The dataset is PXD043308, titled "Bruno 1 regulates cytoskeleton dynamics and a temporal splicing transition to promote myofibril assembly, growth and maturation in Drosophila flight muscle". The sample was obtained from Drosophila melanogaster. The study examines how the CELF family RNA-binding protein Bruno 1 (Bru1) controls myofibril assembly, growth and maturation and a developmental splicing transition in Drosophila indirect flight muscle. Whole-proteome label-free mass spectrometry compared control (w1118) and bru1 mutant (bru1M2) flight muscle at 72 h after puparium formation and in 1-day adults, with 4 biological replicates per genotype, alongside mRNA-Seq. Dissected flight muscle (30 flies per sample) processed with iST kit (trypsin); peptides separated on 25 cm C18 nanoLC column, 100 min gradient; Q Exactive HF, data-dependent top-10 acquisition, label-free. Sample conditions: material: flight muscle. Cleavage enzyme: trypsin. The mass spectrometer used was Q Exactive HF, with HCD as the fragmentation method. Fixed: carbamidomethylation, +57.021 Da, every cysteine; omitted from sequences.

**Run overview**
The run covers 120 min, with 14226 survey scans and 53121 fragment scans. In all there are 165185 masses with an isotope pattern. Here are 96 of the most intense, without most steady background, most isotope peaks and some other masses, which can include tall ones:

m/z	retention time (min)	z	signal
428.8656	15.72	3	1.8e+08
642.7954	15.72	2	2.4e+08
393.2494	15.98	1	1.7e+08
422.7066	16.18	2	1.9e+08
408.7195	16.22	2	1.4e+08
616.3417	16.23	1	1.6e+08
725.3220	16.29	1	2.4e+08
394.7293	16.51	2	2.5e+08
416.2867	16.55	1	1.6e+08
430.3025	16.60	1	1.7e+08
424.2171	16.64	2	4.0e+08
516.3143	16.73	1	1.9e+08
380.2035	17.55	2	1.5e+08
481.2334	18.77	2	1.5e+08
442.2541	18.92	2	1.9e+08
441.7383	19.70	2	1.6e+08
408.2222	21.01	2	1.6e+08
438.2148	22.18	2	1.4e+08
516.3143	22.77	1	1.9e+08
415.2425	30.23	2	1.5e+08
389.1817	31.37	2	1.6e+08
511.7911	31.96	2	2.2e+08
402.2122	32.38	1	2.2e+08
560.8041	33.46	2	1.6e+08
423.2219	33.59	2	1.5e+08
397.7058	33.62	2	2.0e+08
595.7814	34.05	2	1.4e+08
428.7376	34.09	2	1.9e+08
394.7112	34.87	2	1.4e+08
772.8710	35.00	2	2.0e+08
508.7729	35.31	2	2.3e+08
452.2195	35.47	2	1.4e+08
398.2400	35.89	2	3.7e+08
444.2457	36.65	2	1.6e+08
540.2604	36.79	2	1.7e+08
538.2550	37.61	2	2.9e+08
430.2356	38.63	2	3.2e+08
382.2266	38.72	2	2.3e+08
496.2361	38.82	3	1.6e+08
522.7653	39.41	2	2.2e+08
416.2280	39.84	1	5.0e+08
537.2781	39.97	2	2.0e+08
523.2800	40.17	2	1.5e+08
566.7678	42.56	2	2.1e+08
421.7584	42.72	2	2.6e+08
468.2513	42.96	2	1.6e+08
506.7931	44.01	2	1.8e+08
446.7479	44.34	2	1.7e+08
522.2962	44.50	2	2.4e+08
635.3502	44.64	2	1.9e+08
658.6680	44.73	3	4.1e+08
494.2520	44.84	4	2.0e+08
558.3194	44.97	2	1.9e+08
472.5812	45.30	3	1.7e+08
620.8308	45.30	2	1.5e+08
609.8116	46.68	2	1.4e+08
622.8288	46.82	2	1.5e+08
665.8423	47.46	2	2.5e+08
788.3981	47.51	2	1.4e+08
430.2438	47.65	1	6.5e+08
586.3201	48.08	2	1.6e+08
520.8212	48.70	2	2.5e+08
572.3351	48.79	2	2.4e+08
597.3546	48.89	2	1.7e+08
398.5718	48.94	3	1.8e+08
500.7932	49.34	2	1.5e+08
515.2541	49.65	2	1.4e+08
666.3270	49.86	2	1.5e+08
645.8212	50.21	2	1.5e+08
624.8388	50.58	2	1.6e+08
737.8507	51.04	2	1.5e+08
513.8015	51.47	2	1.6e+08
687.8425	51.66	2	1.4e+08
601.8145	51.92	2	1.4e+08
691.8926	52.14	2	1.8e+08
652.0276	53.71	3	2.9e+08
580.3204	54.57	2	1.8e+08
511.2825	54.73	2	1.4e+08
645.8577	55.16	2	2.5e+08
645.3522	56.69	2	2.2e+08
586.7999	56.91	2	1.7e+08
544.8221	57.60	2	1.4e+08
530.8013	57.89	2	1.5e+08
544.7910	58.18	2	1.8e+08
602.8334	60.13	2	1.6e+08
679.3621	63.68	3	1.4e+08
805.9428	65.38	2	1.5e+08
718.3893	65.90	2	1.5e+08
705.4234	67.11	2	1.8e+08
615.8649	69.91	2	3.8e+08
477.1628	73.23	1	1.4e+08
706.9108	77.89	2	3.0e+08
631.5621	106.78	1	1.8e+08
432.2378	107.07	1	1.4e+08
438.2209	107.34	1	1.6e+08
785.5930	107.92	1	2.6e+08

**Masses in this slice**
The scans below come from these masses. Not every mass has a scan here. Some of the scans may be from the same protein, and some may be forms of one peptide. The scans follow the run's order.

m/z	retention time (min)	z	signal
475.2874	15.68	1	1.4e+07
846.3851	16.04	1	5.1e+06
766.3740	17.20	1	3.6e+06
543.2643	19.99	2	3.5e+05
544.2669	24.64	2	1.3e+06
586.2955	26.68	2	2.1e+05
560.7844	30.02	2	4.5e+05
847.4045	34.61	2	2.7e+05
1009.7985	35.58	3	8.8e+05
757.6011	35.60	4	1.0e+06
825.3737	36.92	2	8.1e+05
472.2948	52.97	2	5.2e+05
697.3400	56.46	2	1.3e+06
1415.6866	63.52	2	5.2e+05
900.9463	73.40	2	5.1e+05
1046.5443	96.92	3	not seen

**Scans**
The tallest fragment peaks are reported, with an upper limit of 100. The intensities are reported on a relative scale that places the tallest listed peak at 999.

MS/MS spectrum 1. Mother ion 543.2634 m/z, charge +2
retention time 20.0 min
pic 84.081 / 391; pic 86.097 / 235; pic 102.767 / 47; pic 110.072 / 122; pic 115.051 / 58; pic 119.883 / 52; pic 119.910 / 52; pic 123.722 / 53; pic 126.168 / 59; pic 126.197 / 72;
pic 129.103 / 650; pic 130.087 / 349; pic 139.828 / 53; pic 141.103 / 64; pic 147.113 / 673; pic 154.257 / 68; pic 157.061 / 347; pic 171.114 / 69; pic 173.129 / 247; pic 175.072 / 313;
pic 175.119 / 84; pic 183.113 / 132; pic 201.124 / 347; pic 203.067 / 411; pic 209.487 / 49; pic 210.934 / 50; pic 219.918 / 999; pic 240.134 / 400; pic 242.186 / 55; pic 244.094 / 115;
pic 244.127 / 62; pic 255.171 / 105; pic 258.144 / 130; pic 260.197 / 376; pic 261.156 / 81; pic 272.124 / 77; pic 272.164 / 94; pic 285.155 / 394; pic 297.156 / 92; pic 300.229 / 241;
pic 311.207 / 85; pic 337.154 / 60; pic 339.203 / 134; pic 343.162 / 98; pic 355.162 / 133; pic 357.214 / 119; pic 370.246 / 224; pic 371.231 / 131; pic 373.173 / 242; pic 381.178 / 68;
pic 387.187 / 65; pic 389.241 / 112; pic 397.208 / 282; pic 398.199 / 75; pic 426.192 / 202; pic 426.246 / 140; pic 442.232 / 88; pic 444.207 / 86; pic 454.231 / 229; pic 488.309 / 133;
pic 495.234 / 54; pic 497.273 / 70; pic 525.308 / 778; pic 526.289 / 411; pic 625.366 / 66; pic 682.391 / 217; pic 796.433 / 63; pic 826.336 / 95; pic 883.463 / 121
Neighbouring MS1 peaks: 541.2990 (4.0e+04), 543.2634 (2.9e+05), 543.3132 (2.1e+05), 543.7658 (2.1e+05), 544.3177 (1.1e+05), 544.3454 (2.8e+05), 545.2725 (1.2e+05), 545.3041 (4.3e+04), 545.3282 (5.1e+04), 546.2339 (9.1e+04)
Peptide call: SDSNGHVELK (confidence 0.99)
Ions assigned: {"147.113": "y1", "260.197": "y2", "389.241": "y3", "488.309": "y4", "625.366": "y5", "682.391": "y6", "796.433": "y7", "883.463": "y8", "442.232": "y8++", "203.067": "b2", "826.336": "b8", "129.103": "y1-H2O", "130.087": "y1-NH3", "242.186": "y2-H2O", "371.231": "y3-H2O", "175.072": "a2", "84.081": "K-NH3 immonium", "86.097": "L/I immonium", "110.072": "H immonium"}

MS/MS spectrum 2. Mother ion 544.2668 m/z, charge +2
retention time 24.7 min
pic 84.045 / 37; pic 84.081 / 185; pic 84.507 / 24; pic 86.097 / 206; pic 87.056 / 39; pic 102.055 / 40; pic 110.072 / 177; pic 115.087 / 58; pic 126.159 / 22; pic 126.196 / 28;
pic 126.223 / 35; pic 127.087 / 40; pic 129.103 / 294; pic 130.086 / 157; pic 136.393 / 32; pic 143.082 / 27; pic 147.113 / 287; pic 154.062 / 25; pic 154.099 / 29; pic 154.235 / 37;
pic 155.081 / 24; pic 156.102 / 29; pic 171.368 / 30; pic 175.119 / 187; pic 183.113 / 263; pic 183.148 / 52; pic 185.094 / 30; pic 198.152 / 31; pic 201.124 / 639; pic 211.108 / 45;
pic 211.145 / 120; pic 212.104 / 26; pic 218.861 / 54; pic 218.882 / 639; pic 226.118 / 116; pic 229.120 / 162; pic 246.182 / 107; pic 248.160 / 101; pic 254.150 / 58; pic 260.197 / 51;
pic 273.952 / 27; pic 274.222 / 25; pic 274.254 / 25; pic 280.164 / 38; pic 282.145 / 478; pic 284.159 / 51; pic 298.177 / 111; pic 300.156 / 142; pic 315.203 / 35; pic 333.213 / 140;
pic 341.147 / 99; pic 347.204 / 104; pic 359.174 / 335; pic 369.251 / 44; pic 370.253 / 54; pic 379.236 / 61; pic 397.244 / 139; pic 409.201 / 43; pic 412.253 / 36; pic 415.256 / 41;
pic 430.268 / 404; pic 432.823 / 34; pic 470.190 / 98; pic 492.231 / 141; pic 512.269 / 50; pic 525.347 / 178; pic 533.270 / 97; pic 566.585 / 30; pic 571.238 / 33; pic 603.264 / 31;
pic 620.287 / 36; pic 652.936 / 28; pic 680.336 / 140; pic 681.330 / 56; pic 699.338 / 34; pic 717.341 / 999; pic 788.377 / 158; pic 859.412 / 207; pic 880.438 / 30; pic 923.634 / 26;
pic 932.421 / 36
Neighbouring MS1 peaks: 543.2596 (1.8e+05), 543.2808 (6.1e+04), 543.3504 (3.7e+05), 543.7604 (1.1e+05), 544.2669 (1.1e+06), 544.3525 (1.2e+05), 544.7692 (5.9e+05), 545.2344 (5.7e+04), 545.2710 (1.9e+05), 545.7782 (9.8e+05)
Peptide call: EVAAPQDETK (confidence 0.99)
Ions assigned: {"147.113": "y1", "248.160": "y2", "492.231": "y4", "620.287": "y5", "717.341": "y6", "359.174": "y6++", "788.377": "y7", "859.412": "y8", "229.120": "b2", "300.156": "b3", "129.103": "y1-H2O", "130.086": "y1-NH3", "603.264": "y5-NH3", "211.108": "b2-H2O", "282.145": "b3-H2O", "102.055": "a1", "201.124": "a2", "115.087": "internal AA-CO", "143.082": "internal AA", "226.118": "internal PQ", "341.147": "internal PQD", "470.190": "internal PQDE", "571.238": "internal PQDET", "84.045": "E-H2O immonium", "84.081": "K-NH3 immonium"}

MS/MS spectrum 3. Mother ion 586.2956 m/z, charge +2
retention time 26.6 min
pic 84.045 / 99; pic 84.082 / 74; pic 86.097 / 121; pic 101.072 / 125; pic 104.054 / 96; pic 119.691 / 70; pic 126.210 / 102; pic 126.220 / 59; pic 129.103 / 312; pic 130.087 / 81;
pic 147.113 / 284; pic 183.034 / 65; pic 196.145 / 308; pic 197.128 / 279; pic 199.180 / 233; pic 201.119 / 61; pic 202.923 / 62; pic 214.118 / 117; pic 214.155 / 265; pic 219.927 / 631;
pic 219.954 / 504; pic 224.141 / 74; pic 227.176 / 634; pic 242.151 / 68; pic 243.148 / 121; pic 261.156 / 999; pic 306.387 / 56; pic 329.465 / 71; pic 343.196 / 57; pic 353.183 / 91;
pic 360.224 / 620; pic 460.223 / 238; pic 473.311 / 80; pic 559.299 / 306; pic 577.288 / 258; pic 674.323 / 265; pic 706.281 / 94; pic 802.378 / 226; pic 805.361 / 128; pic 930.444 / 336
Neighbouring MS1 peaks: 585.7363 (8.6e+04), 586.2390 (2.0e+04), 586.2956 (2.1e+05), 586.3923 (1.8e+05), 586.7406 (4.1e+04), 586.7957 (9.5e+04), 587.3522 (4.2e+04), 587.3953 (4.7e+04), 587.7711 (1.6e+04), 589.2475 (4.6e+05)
Peptide call: QIQQDVGNNR (confidence 0.95)
Ions assigned: {"460.223": "y4", "559.299": "y5", "674.323": "y6", "802.378": "y7", "930.444": "y8", "242.151": "b2", "224.141": "b2-H2O", "353.183": "b3-NH3", "101.072": "a1", "214.155": "a2", "577.288": "precursor-H2O++", "84.045": "Q-NH3 immonium", "86.097": "L/I immonium"}

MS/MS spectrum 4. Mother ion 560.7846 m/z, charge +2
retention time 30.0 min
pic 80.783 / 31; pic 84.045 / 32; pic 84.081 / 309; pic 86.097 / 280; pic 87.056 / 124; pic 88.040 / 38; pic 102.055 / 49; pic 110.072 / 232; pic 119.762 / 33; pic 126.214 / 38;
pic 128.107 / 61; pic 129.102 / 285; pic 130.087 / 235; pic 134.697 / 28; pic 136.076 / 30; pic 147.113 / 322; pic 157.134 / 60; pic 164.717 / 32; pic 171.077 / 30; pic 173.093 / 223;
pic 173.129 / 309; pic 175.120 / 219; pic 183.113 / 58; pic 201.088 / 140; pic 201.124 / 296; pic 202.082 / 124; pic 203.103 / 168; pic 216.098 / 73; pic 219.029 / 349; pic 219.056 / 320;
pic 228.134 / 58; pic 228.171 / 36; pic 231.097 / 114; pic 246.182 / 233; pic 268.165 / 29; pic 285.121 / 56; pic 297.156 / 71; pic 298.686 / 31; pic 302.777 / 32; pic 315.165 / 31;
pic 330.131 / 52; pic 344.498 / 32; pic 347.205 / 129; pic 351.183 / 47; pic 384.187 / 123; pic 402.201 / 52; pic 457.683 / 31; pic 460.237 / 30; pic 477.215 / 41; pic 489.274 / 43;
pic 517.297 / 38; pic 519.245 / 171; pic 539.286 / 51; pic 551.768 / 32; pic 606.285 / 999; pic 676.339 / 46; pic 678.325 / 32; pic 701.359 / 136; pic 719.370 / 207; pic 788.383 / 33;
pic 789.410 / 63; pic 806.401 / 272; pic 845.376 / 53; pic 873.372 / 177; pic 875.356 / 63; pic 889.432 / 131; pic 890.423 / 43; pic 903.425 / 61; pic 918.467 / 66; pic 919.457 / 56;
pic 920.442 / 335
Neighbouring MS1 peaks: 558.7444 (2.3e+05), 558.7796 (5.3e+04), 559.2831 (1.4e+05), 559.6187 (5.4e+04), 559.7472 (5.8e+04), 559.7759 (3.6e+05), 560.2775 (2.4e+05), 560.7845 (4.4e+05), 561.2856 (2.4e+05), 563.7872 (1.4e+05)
Peptide call: VTNSISGDATR (confidence 0.99)
Ions assigned: {"175.120": "y1", "347.205": "y3", "606.285": "y6", "719.370": "y7", "806.401": "y8", "920.442": "y9", "201.124": "b2", "315.165": "b3", "402.201": "b4", "701.359": "y7-H2O", "351.183": "y7-H2O++", "788.383": "y8-H2O", "903.425": "y9-NH3", "183.113": "b2-H2O", "297.156": "b3-H2O", "384.187": "b4-H2O", "173.129": "a2", "173.093": "internal AT", "202.082": "internal NS", "216.098": "internal TN", "86.097": "L/I immonium", "87.056": "N immonium", "88.040": "D immonium"}

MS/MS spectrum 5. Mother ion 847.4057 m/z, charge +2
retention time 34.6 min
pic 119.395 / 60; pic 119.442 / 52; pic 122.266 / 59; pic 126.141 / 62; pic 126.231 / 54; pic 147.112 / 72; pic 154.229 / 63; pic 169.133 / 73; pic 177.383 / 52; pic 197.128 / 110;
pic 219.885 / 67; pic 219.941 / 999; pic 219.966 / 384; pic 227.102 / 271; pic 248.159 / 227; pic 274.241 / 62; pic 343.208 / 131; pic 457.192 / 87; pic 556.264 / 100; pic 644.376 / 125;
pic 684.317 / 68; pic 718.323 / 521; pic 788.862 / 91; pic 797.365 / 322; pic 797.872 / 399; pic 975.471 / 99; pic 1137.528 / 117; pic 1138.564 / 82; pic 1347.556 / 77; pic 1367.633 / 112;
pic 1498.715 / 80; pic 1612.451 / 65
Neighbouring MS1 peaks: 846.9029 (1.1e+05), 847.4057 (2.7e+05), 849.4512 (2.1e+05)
Peptide call: VPETEYQKPEDETK picked at isotope +1 (confidence 0.99)
Ions assigned: {"147.112": "y1", "248.159": "y2", "718.323": "y6", "1137.528": "y9", "1367.633": "y11", "684.317": "y11++", "797.365": "y13++", "197.128": "b2", "556.264": "b5", "975.471": "b8", "788.862": "y13-NH3++", "169.133": "a2", "457.192": "internal PETE", "797.872": "y13++ M+1"}

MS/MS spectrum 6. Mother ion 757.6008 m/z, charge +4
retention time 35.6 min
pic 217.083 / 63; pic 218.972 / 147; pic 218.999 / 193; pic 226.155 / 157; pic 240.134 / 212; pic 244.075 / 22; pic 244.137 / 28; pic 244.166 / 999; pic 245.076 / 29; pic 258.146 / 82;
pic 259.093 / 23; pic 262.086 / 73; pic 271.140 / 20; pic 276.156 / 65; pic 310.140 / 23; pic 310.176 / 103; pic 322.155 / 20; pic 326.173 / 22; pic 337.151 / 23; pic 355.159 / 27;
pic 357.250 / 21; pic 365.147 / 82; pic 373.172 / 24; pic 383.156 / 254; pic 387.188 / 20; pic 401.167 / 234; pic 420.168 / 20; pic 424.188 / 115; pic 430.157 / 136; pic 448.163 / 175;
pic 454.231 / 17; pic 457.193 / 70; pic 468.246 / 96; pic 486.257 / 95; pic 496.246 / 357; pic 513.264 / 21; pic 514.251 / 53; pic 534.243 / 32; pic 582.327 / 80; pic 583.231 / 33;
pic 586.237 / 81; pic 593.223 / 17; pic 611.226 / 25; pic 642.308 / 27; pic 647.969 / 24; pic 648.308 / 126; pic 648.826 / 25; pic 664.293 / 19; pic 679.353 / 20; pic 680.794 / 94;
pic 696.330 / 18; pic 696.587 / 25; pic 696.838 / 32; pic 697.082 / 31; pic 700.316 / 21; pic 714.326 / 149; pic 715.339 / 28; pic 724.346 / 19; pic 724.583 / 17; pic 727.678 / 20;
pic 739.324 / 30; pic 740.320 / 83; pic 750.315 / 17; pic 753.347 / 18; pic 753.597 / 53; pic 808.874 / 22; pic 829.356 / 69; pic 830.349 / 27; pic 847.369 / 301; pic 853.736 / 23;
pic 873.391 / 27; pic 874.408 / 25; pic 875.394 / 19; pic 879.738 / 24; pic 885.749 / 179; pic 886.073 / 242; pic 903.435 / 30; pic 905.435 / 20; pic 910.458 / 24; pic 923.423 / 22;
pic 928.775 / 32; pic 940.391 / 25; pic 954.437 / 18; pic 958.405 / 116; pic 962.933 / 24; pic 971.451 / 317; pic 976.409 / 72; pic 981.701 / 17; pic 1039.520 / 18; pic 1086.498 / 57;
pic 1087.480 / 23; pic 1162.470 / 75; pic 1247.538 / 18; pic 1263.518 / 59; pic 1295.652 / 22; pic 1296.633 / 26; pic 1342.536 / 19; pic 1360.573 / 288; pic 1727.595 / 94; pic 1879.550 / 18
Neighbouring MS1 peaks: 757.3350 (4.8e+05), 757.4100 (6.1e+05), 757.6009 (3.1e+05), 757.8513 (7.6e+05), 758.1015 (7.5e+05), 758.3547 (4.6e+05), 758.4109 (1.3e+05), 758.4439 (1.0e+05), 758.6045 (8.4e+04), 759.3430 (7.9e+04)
Peptide call: DEKPTEEEKPVEQKPTGEEPSEEEEK (confidence 0.99)
Ions assigned: {"276.156": "y2", "534.243": "y4", "750.315": "y6", "847.369": "y7", "424.188": "y7++", "976.409": "y8", "1162.470": "y10", "1263.518": "y11", "1360.573": "y12", "680.794": "y12++", "808.874": "y14++", "873.391": "y15++", "971.451": "y17++", "647.969": "y17+++", "885.749": "y23+++", "696.587": "y24++++", "245.076": "b2", "373.172": "b3", "700.316": "b6", "829.356": "b7", "958.405": "b8", "1086.498": "b9", "727.678": "b19+++", "258.146": "y2-H2O", "387.188": "y3-H2O", "830.349": "y7-NH3", "962.933": "y17-NH3++", "355.159": "b3-H2O", "940.391": "b8-H2O", "217.083": "a2", "753.347": "precursor-NH3++++", "326.173": "internal PVE", "454.231": "internal PVEQ", "457.193": "internal PTEE", "582.327": "internal PVEQK", "586.237": "internal PTEEE", "714.326": "internal PTEEEK", "696.838": "y24++++ M+1", "753.597": "precursor-NH3++++ M+1"}

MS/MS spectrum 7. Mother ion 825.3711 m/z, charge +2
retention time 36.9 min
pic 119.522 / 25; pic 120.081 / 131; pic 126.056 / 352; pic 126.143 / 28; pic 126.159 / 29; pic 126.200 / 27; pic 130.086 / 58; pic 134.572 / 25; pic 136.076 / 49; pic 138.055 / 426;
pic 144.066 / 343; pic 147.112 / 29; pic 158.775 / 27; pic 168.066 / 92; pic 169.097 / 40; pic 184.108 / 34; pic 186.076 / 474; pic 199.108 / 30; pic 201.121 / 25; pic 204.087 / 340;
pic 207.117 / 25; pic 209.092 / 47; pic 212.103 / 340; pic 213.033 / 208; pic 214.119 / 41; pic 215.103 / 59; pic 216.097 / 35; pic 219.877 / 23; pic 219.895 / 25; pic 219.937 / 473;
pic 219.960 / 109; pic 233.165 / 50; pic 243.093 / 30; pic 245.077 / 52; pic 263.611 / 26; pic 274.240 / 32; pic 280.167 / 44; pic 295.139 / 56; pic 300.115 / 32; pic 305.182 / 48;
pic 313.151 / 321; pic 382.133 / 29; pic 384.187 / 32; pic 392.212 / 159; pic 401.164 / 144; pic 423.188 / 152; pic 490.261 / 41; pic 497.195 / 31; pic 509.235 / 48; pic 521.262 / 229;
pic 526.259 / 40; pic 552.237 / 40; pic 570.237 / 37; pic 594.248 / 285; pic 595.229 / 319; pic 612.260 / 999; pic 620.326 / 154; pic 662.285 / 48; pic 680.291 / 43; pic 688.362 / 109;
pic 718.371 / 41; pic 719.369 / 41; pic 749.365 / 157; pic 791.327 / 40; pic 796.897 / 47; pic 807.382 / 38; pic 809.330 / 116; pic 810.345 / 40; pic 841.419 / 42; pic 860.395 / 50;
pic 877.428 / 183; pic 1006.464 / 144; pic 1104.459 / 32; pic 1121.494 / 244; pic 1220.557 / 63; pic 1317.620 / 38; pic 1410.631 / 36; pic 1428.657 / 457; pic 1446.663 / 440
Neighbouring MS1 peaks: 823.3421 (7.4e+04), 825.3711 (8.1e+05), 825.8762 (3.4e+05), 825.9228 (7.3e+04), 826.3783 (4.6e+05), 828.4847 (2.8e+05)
Peptide call: EPVDEQEVESGTK plus O-linked sugar of composition HexNAc1 (+203.079 Da), site not determined (confidence 0.90)
Ions assigned: {"147.112": "y1", "305.182": "y3", "392.212": "y4", "521.262": "y5", "620.326": "y6", "749.365": "y7", "877.428": "y8", "1006.464": "y9", "1121.494": "y10", "1220.557": "y11", "1317.620": "y12", "570.237": "b5", "130.086": "y1-NH3", "860.395": "y8-NH3", "1104.459": "y10-NH3", "209.092": "b2-H2O", "423.188": "b4-H2O", "552.237": "b5-H2O", "680.291": "b6-H2O", "809.330": "b7-H2O", "199.108": "a2", "138.055": "HexNAc fragment oxonium", "144.066": "HexNAc fragment oxonium", "168.066": "HexNAc-2H2O oxonium", "186.076": "HexNAc-H2O oxonium", "204.087": "HexNAc oxonium", "1446.663": "Y0", "215.103": "internal VD", "245.077": "internal DE"}

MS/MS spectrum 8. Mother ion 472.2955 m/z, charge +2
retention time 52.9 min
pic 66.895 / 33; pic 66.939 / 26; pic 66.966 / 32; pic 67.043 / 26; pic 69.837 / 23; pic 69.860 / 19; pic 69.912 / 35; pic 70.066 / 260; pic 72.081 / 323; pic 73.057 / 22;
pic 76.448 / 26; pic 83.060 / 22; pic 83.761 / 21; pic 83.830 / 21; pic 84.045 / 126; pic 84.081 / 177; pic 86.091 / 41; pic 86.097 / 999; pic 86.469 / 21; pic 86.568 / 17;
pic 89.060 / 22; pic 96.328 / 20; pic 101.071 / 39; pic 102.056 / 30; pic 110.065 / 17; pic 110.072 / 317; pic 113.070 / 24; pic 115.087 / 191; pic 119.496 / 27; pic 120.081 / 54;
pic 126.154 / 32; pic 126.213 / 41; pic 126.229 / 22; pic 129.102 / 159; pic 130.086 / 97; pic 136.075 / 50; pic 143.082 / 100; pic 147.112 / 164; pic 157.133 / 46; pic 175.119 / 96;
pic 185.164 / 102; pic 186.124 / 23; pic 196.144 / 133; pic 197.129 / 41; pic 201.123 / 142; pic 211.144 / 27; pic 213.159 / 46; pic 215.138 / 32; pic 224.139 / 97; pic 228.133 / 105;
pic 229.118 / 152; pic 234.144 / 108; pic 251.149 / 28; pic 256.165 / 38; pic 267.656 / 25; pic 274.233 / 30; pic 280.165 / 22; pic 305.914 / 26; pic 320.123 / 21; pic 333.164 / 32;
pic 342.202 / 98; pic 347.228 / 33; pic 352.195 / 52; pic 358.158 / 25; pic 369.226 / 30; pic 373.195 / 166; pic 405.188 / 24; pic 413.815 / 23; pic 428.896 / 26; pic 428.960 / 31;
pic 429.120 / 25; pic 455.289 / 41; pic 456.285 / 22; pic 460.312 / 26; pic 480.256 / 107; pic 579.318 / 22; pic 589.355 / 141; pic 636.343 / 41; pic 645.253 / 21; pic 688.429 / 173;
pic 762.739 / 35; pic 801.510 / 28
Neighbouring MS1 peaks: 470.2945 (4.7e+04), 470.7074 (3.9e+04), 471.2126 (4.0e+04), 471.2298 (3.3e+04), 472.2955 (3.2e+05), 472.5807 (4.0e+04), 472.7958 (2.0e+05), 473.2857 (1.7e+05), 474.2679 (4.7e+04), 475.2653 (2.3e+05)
Peptide call: AAIVELISK (confidence 0.99)
Ions assigned: {"147.112": "y1", "234.144": "y2", "347.228": "y3", "460.312": "y4", "589.355": "y5", "688.429": "y6", "801.510": "y7", "143.082": "b2", "256.165": "b3", "129.102": "y1-H2O", "130.086": "y1-NH3", "115.087": "a2", "342.202": "internal IVE", "455.289": "internal IVEL", "72.081": "V immonium", "84.045": "E-H2O immonium", "84.081": "K-NH3 immonium", "86.097": "L/I immonium", "102.056": "E immonium"}

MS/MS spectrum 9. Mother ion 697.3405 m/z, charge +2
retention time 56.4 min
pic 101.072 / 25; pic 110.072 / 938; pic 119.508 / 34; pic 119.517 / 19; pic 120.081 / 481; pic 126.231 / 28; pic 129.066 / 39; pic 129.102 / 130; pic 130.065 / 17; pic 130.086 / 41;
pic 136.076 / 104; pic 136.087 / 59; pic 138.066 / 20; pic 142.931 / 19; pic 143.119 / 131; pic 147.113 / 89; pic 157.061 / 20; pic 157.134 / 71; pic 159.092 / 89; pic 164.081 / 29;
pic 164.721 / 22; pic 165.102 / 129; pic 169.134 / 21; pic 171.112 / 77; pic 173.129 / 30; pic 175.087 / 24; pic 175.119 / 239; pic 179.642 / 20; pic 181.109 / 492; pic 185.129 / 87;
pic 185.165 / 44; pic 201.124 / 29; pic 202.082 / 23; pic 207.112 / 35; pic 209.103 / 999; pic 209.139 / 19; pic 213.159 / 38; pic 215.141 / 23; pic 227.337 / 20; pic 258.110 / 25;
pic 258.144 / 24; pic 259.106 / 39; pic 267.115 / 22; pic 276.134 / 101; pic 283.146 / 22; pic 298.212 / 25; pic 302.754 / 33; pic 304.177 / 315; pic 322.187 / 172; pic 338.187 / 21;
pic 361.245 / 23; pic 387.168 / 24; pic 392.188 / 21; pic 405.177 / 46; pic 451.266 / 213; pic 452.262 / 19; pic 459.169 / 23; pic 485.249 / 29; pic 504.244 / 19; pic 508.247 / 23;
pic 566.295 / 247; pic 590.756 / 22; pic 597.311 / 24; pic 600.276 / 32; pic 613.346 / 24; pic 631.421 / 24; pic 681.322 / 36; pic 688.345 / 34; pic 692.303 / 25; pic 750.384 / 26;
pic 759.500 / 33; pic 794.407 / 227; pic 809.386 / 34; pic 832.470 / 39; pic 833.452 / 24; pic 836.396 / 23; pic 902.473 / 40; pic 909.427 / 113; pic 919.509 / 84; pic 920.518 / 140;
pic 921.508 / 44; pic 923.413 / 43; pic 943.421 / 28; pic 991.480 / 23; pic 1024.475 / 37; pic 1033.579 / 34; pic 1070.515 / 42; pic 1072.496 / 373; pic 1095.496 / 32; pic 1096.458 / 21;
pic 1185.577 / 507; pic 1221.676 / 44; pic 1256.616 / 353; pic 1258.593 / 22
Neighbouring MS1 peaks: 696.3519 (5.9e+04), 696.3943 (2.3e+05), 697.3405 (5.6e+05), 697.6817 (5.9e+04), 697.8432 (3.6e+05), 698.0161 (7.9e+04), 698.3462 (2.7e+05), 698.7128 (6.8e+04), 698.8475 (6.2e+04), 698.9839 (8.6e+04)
Peptide call: HAIYDLDDIYR (confidence 0.99)
Ions assigned: {"175.119": "y1", "338.187": "y2", "451.266": "y3", "566.295": "y4", "681.322": "y5", "794.407": "y6", "909.427": "y7", "1072.496": "y8", "1185.577": "y9", "1256.616": "y10", "209.103": "b2", "322.187": "b3", "485.249": "b4", "600.276": "b5", "943.421": "b8", "304.177": "b3-H2O", "181.109": "a2", "688.345": "precursor-H2O++", "157.134": "internal AI-CO", "185.129": "internal AI", "459.169": "internal DLDD", "110.072": "H immonium", "136.076": "Y immonium"}

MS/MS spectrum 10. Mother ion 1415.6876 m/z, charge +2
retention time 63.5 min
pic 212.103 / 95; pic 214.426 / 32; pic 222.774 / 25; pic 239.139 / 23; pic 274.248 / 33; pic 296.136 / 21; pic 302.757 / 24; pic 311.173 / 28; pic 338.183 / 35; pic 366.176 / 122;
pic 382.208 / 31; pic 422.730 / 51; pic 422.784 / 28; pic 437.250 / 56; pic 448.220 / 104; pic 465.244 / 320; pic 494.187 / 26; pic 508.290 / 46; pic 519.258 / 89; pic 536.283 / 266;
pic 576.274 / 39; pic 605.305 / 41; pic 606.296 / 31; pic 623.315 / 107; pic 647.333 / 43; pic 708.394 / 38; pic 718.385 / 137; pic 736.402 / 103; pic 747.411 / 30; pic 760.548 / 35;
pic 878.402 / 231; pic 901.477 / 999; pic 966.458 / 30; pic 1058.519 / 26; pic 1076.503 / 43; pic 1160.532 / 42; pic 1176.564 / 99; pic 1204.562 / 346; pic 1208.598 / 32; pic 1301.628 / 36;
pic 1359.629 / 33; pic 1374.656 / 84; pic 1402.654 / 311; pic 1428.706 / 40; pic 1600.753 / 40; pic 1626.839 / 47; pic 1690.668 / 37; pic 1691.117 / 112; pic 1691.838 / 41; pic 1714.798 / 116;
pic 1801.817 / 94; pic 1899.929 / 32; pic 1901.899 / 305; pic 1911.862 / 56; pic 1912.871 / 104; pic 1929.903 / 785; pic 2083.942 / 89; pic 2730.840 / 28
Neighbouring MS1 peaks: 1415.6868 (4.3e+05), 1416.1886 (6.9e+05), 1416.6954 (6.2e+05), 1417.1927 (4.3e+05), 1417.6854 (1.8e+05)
Peptide call: SYQDIDRPTQPTPTNSQPGPNVASIF (confidence 0.90)
Ions assigned: {"747.411": "y7", "901.477": "y9", "1428.706": "y14", "1626.839": "y16", "494.187": "b4", "878.402": "b7", "1076.503": "b9", "1204.562": "b10", "1301.628": "b11", "1402.654": "b12", "1600.753": "b14", "1714.798": "b15", "1801.817": "b16", "1929.903": "b17", "2083.942": "b19", "1911.862": "b17-H2O", "1912.871": "b17-NH3", "1176.564": "a10", "1374.656": "a12", "1901.899": "a17", "212.103": "internal PN", "311.173": "internal PNV", "366.176": "internal PGPN", "382.208": "internal PNVA", "465.244": "internal PGPNV", "536.283": "internal PGPNVA"}

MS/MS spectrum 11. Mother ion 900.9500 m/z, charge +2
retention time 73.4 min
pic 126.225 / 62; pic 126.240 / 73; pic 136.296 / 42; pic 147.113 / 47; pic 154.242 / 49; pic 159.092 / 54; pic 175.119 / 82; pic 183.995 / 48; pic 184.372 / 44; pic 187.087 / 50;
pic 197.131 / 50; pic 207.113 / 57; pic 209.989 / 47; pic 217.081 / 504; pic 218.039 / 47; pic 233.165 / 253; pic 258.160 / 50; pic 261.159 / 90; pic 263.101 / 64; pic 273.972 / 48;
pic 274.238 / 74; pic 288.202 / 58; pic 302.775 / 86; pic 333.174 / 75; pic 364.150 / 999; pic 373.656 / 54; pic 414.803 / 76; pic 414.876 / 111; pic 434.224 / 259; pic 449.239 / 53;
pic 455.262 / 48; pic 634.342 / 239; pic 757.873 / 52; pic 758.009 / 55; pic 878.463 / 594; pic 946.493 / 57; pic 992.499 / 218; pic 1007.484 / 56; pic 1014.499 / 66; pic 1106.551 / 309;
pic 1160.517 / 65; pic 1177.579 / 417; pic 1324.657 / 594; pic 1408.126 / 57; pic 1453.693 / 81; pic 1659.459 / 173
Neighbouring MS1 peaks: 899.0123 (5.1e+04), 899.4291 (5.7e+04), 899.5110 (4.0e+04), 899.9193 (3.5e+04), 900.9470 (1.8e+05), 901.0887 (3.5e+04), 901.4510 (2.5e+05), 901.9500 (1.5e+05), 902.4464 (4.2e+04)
Peptide call: TDFIFANNPFSLTGEK (confidence 0.90)
Ions assigned: {"147.113": "y1", "333.174": "y3", "434.224": "y4", "634.342": "y6", "878.463": "y8", "992.499": "y9", "1106.551": "y10", "1177.579": "y11", "1324.657": "y12", "217.081": "b2", "364.150": "b3", "233.165": "internal FI-CO", "261.159": "internal FI", "263.101": "internal DF", "449.239": "internal FSLT"}

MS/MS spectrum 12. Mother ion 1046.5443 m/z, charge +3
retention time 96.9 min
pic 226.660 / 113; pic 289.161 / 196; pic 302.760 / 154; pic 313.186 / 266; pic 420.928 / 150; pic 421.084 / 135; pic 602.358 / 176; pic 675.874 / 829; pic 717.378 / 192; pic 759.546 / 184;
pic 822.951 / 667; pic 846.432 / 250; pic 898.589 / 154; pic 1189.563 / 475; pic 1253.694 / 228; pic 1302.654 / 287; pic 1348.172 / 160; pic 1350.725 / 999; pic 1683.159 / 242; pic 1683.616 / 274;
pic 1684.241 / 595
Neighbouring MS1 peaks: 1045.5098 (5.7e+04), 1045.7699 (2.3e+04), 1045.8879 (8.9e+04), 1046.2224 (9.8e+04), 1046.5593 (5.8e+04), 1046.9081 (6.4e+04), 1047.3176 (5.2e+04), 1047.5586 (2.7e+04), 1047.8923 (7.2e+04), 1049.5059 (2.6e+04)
Peptide call: LAQIGDIVQMLHN[Deamidated]SSLLIDDIEDNSILR picked at isotope +1 (confidence 0.45); alternatively LAQIGDIVQ[Deamidated]MLHNSSLLIDDIEDNSILR picked at isotope +1 (confidence 0.10)
Ions assigned under the best match: {"602.358": "y5", "717.378": "y6", "846.432": "y7", "1189.563": "y10", "1302.654": "y11", "313.186": "b3"}

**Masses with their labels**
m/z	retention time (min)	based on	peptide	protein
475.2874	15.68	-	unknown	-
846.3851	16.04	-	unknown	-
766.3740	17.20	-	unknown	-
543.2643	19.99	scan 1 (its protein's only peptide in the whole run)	SDSNGHVELK	Yqy (rests on one peptide)
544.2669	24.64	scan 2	EVAAPQDETK	tnc
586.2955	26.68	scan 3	QIQQDVGNNR	Pyridoxal-dependent decarboxylase domain-containing protein 1 (Q9VRG8)
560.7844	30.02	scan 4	VTNSISGDATR	Pyridoxal-dependent decarboxylase domain-containing protein 1 (Q9VRG8)
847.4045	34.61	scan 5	VPETEYQKPEDETK picked at isotope +1	tnc
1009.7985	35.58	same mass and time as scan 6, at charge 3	DEKPTEEEKPVEQKPTGEEPSEEEEK	tnc
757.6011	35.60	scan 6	DEKPTEEEKPVEQKPTGEEPSEEEEK	tnc
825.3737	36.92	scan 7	EPVDEQEVESGTK + O-linked sugar of composition HexNAc1 (+203.079 Da) (site open)	tnc
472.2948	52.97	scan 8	AAIVELISK	Cyp28a5
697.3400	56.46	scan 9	HAIYDLDDIYR	Cyp28a5
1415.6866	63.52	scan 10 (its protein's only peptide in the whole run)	SYQDIDRPTQPTPTNSQPGPNVASIF	FI19011p1 (Q8IR72) (rests on one peptide)
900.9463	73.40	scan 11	TDFIFANNPFSLTGEK	Cyp28a5
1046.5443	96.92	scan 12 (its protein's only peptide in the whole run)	LAQIGDIVQMLHN[Deamidated]SSLLIDDIEDNSILR picked at isotope +1 (only a guess)	Geranylgeranyl pyrophosphate synthase (O61539), if the peptide is right (rests on one peptide)

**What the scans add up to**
- Scans 2, 5, 6 and 7: 4 peptides of Tenectin isoform 1 (tnc, D0UGE6). These scans cover residues 1855-1880, 2013-2026, 2087-2099 and 2164-2173 of its 2819 residues.
- Scans 3 and 4: 2 peptides of Pyridoxal-dependent decarboxylase domain-containing protein 1 (Dmel\CG1486, Q9VRG8). These scans cover residues 149-159 and 255-264 of its 852 residues.
- Scans 8, 9 and 11: 3 peptides of Probable cytochrome P450 28a5 (Cyp28a5, Q9V419). These scans cover residues 53-63, 114-129 and 462-470 of its 505 residues.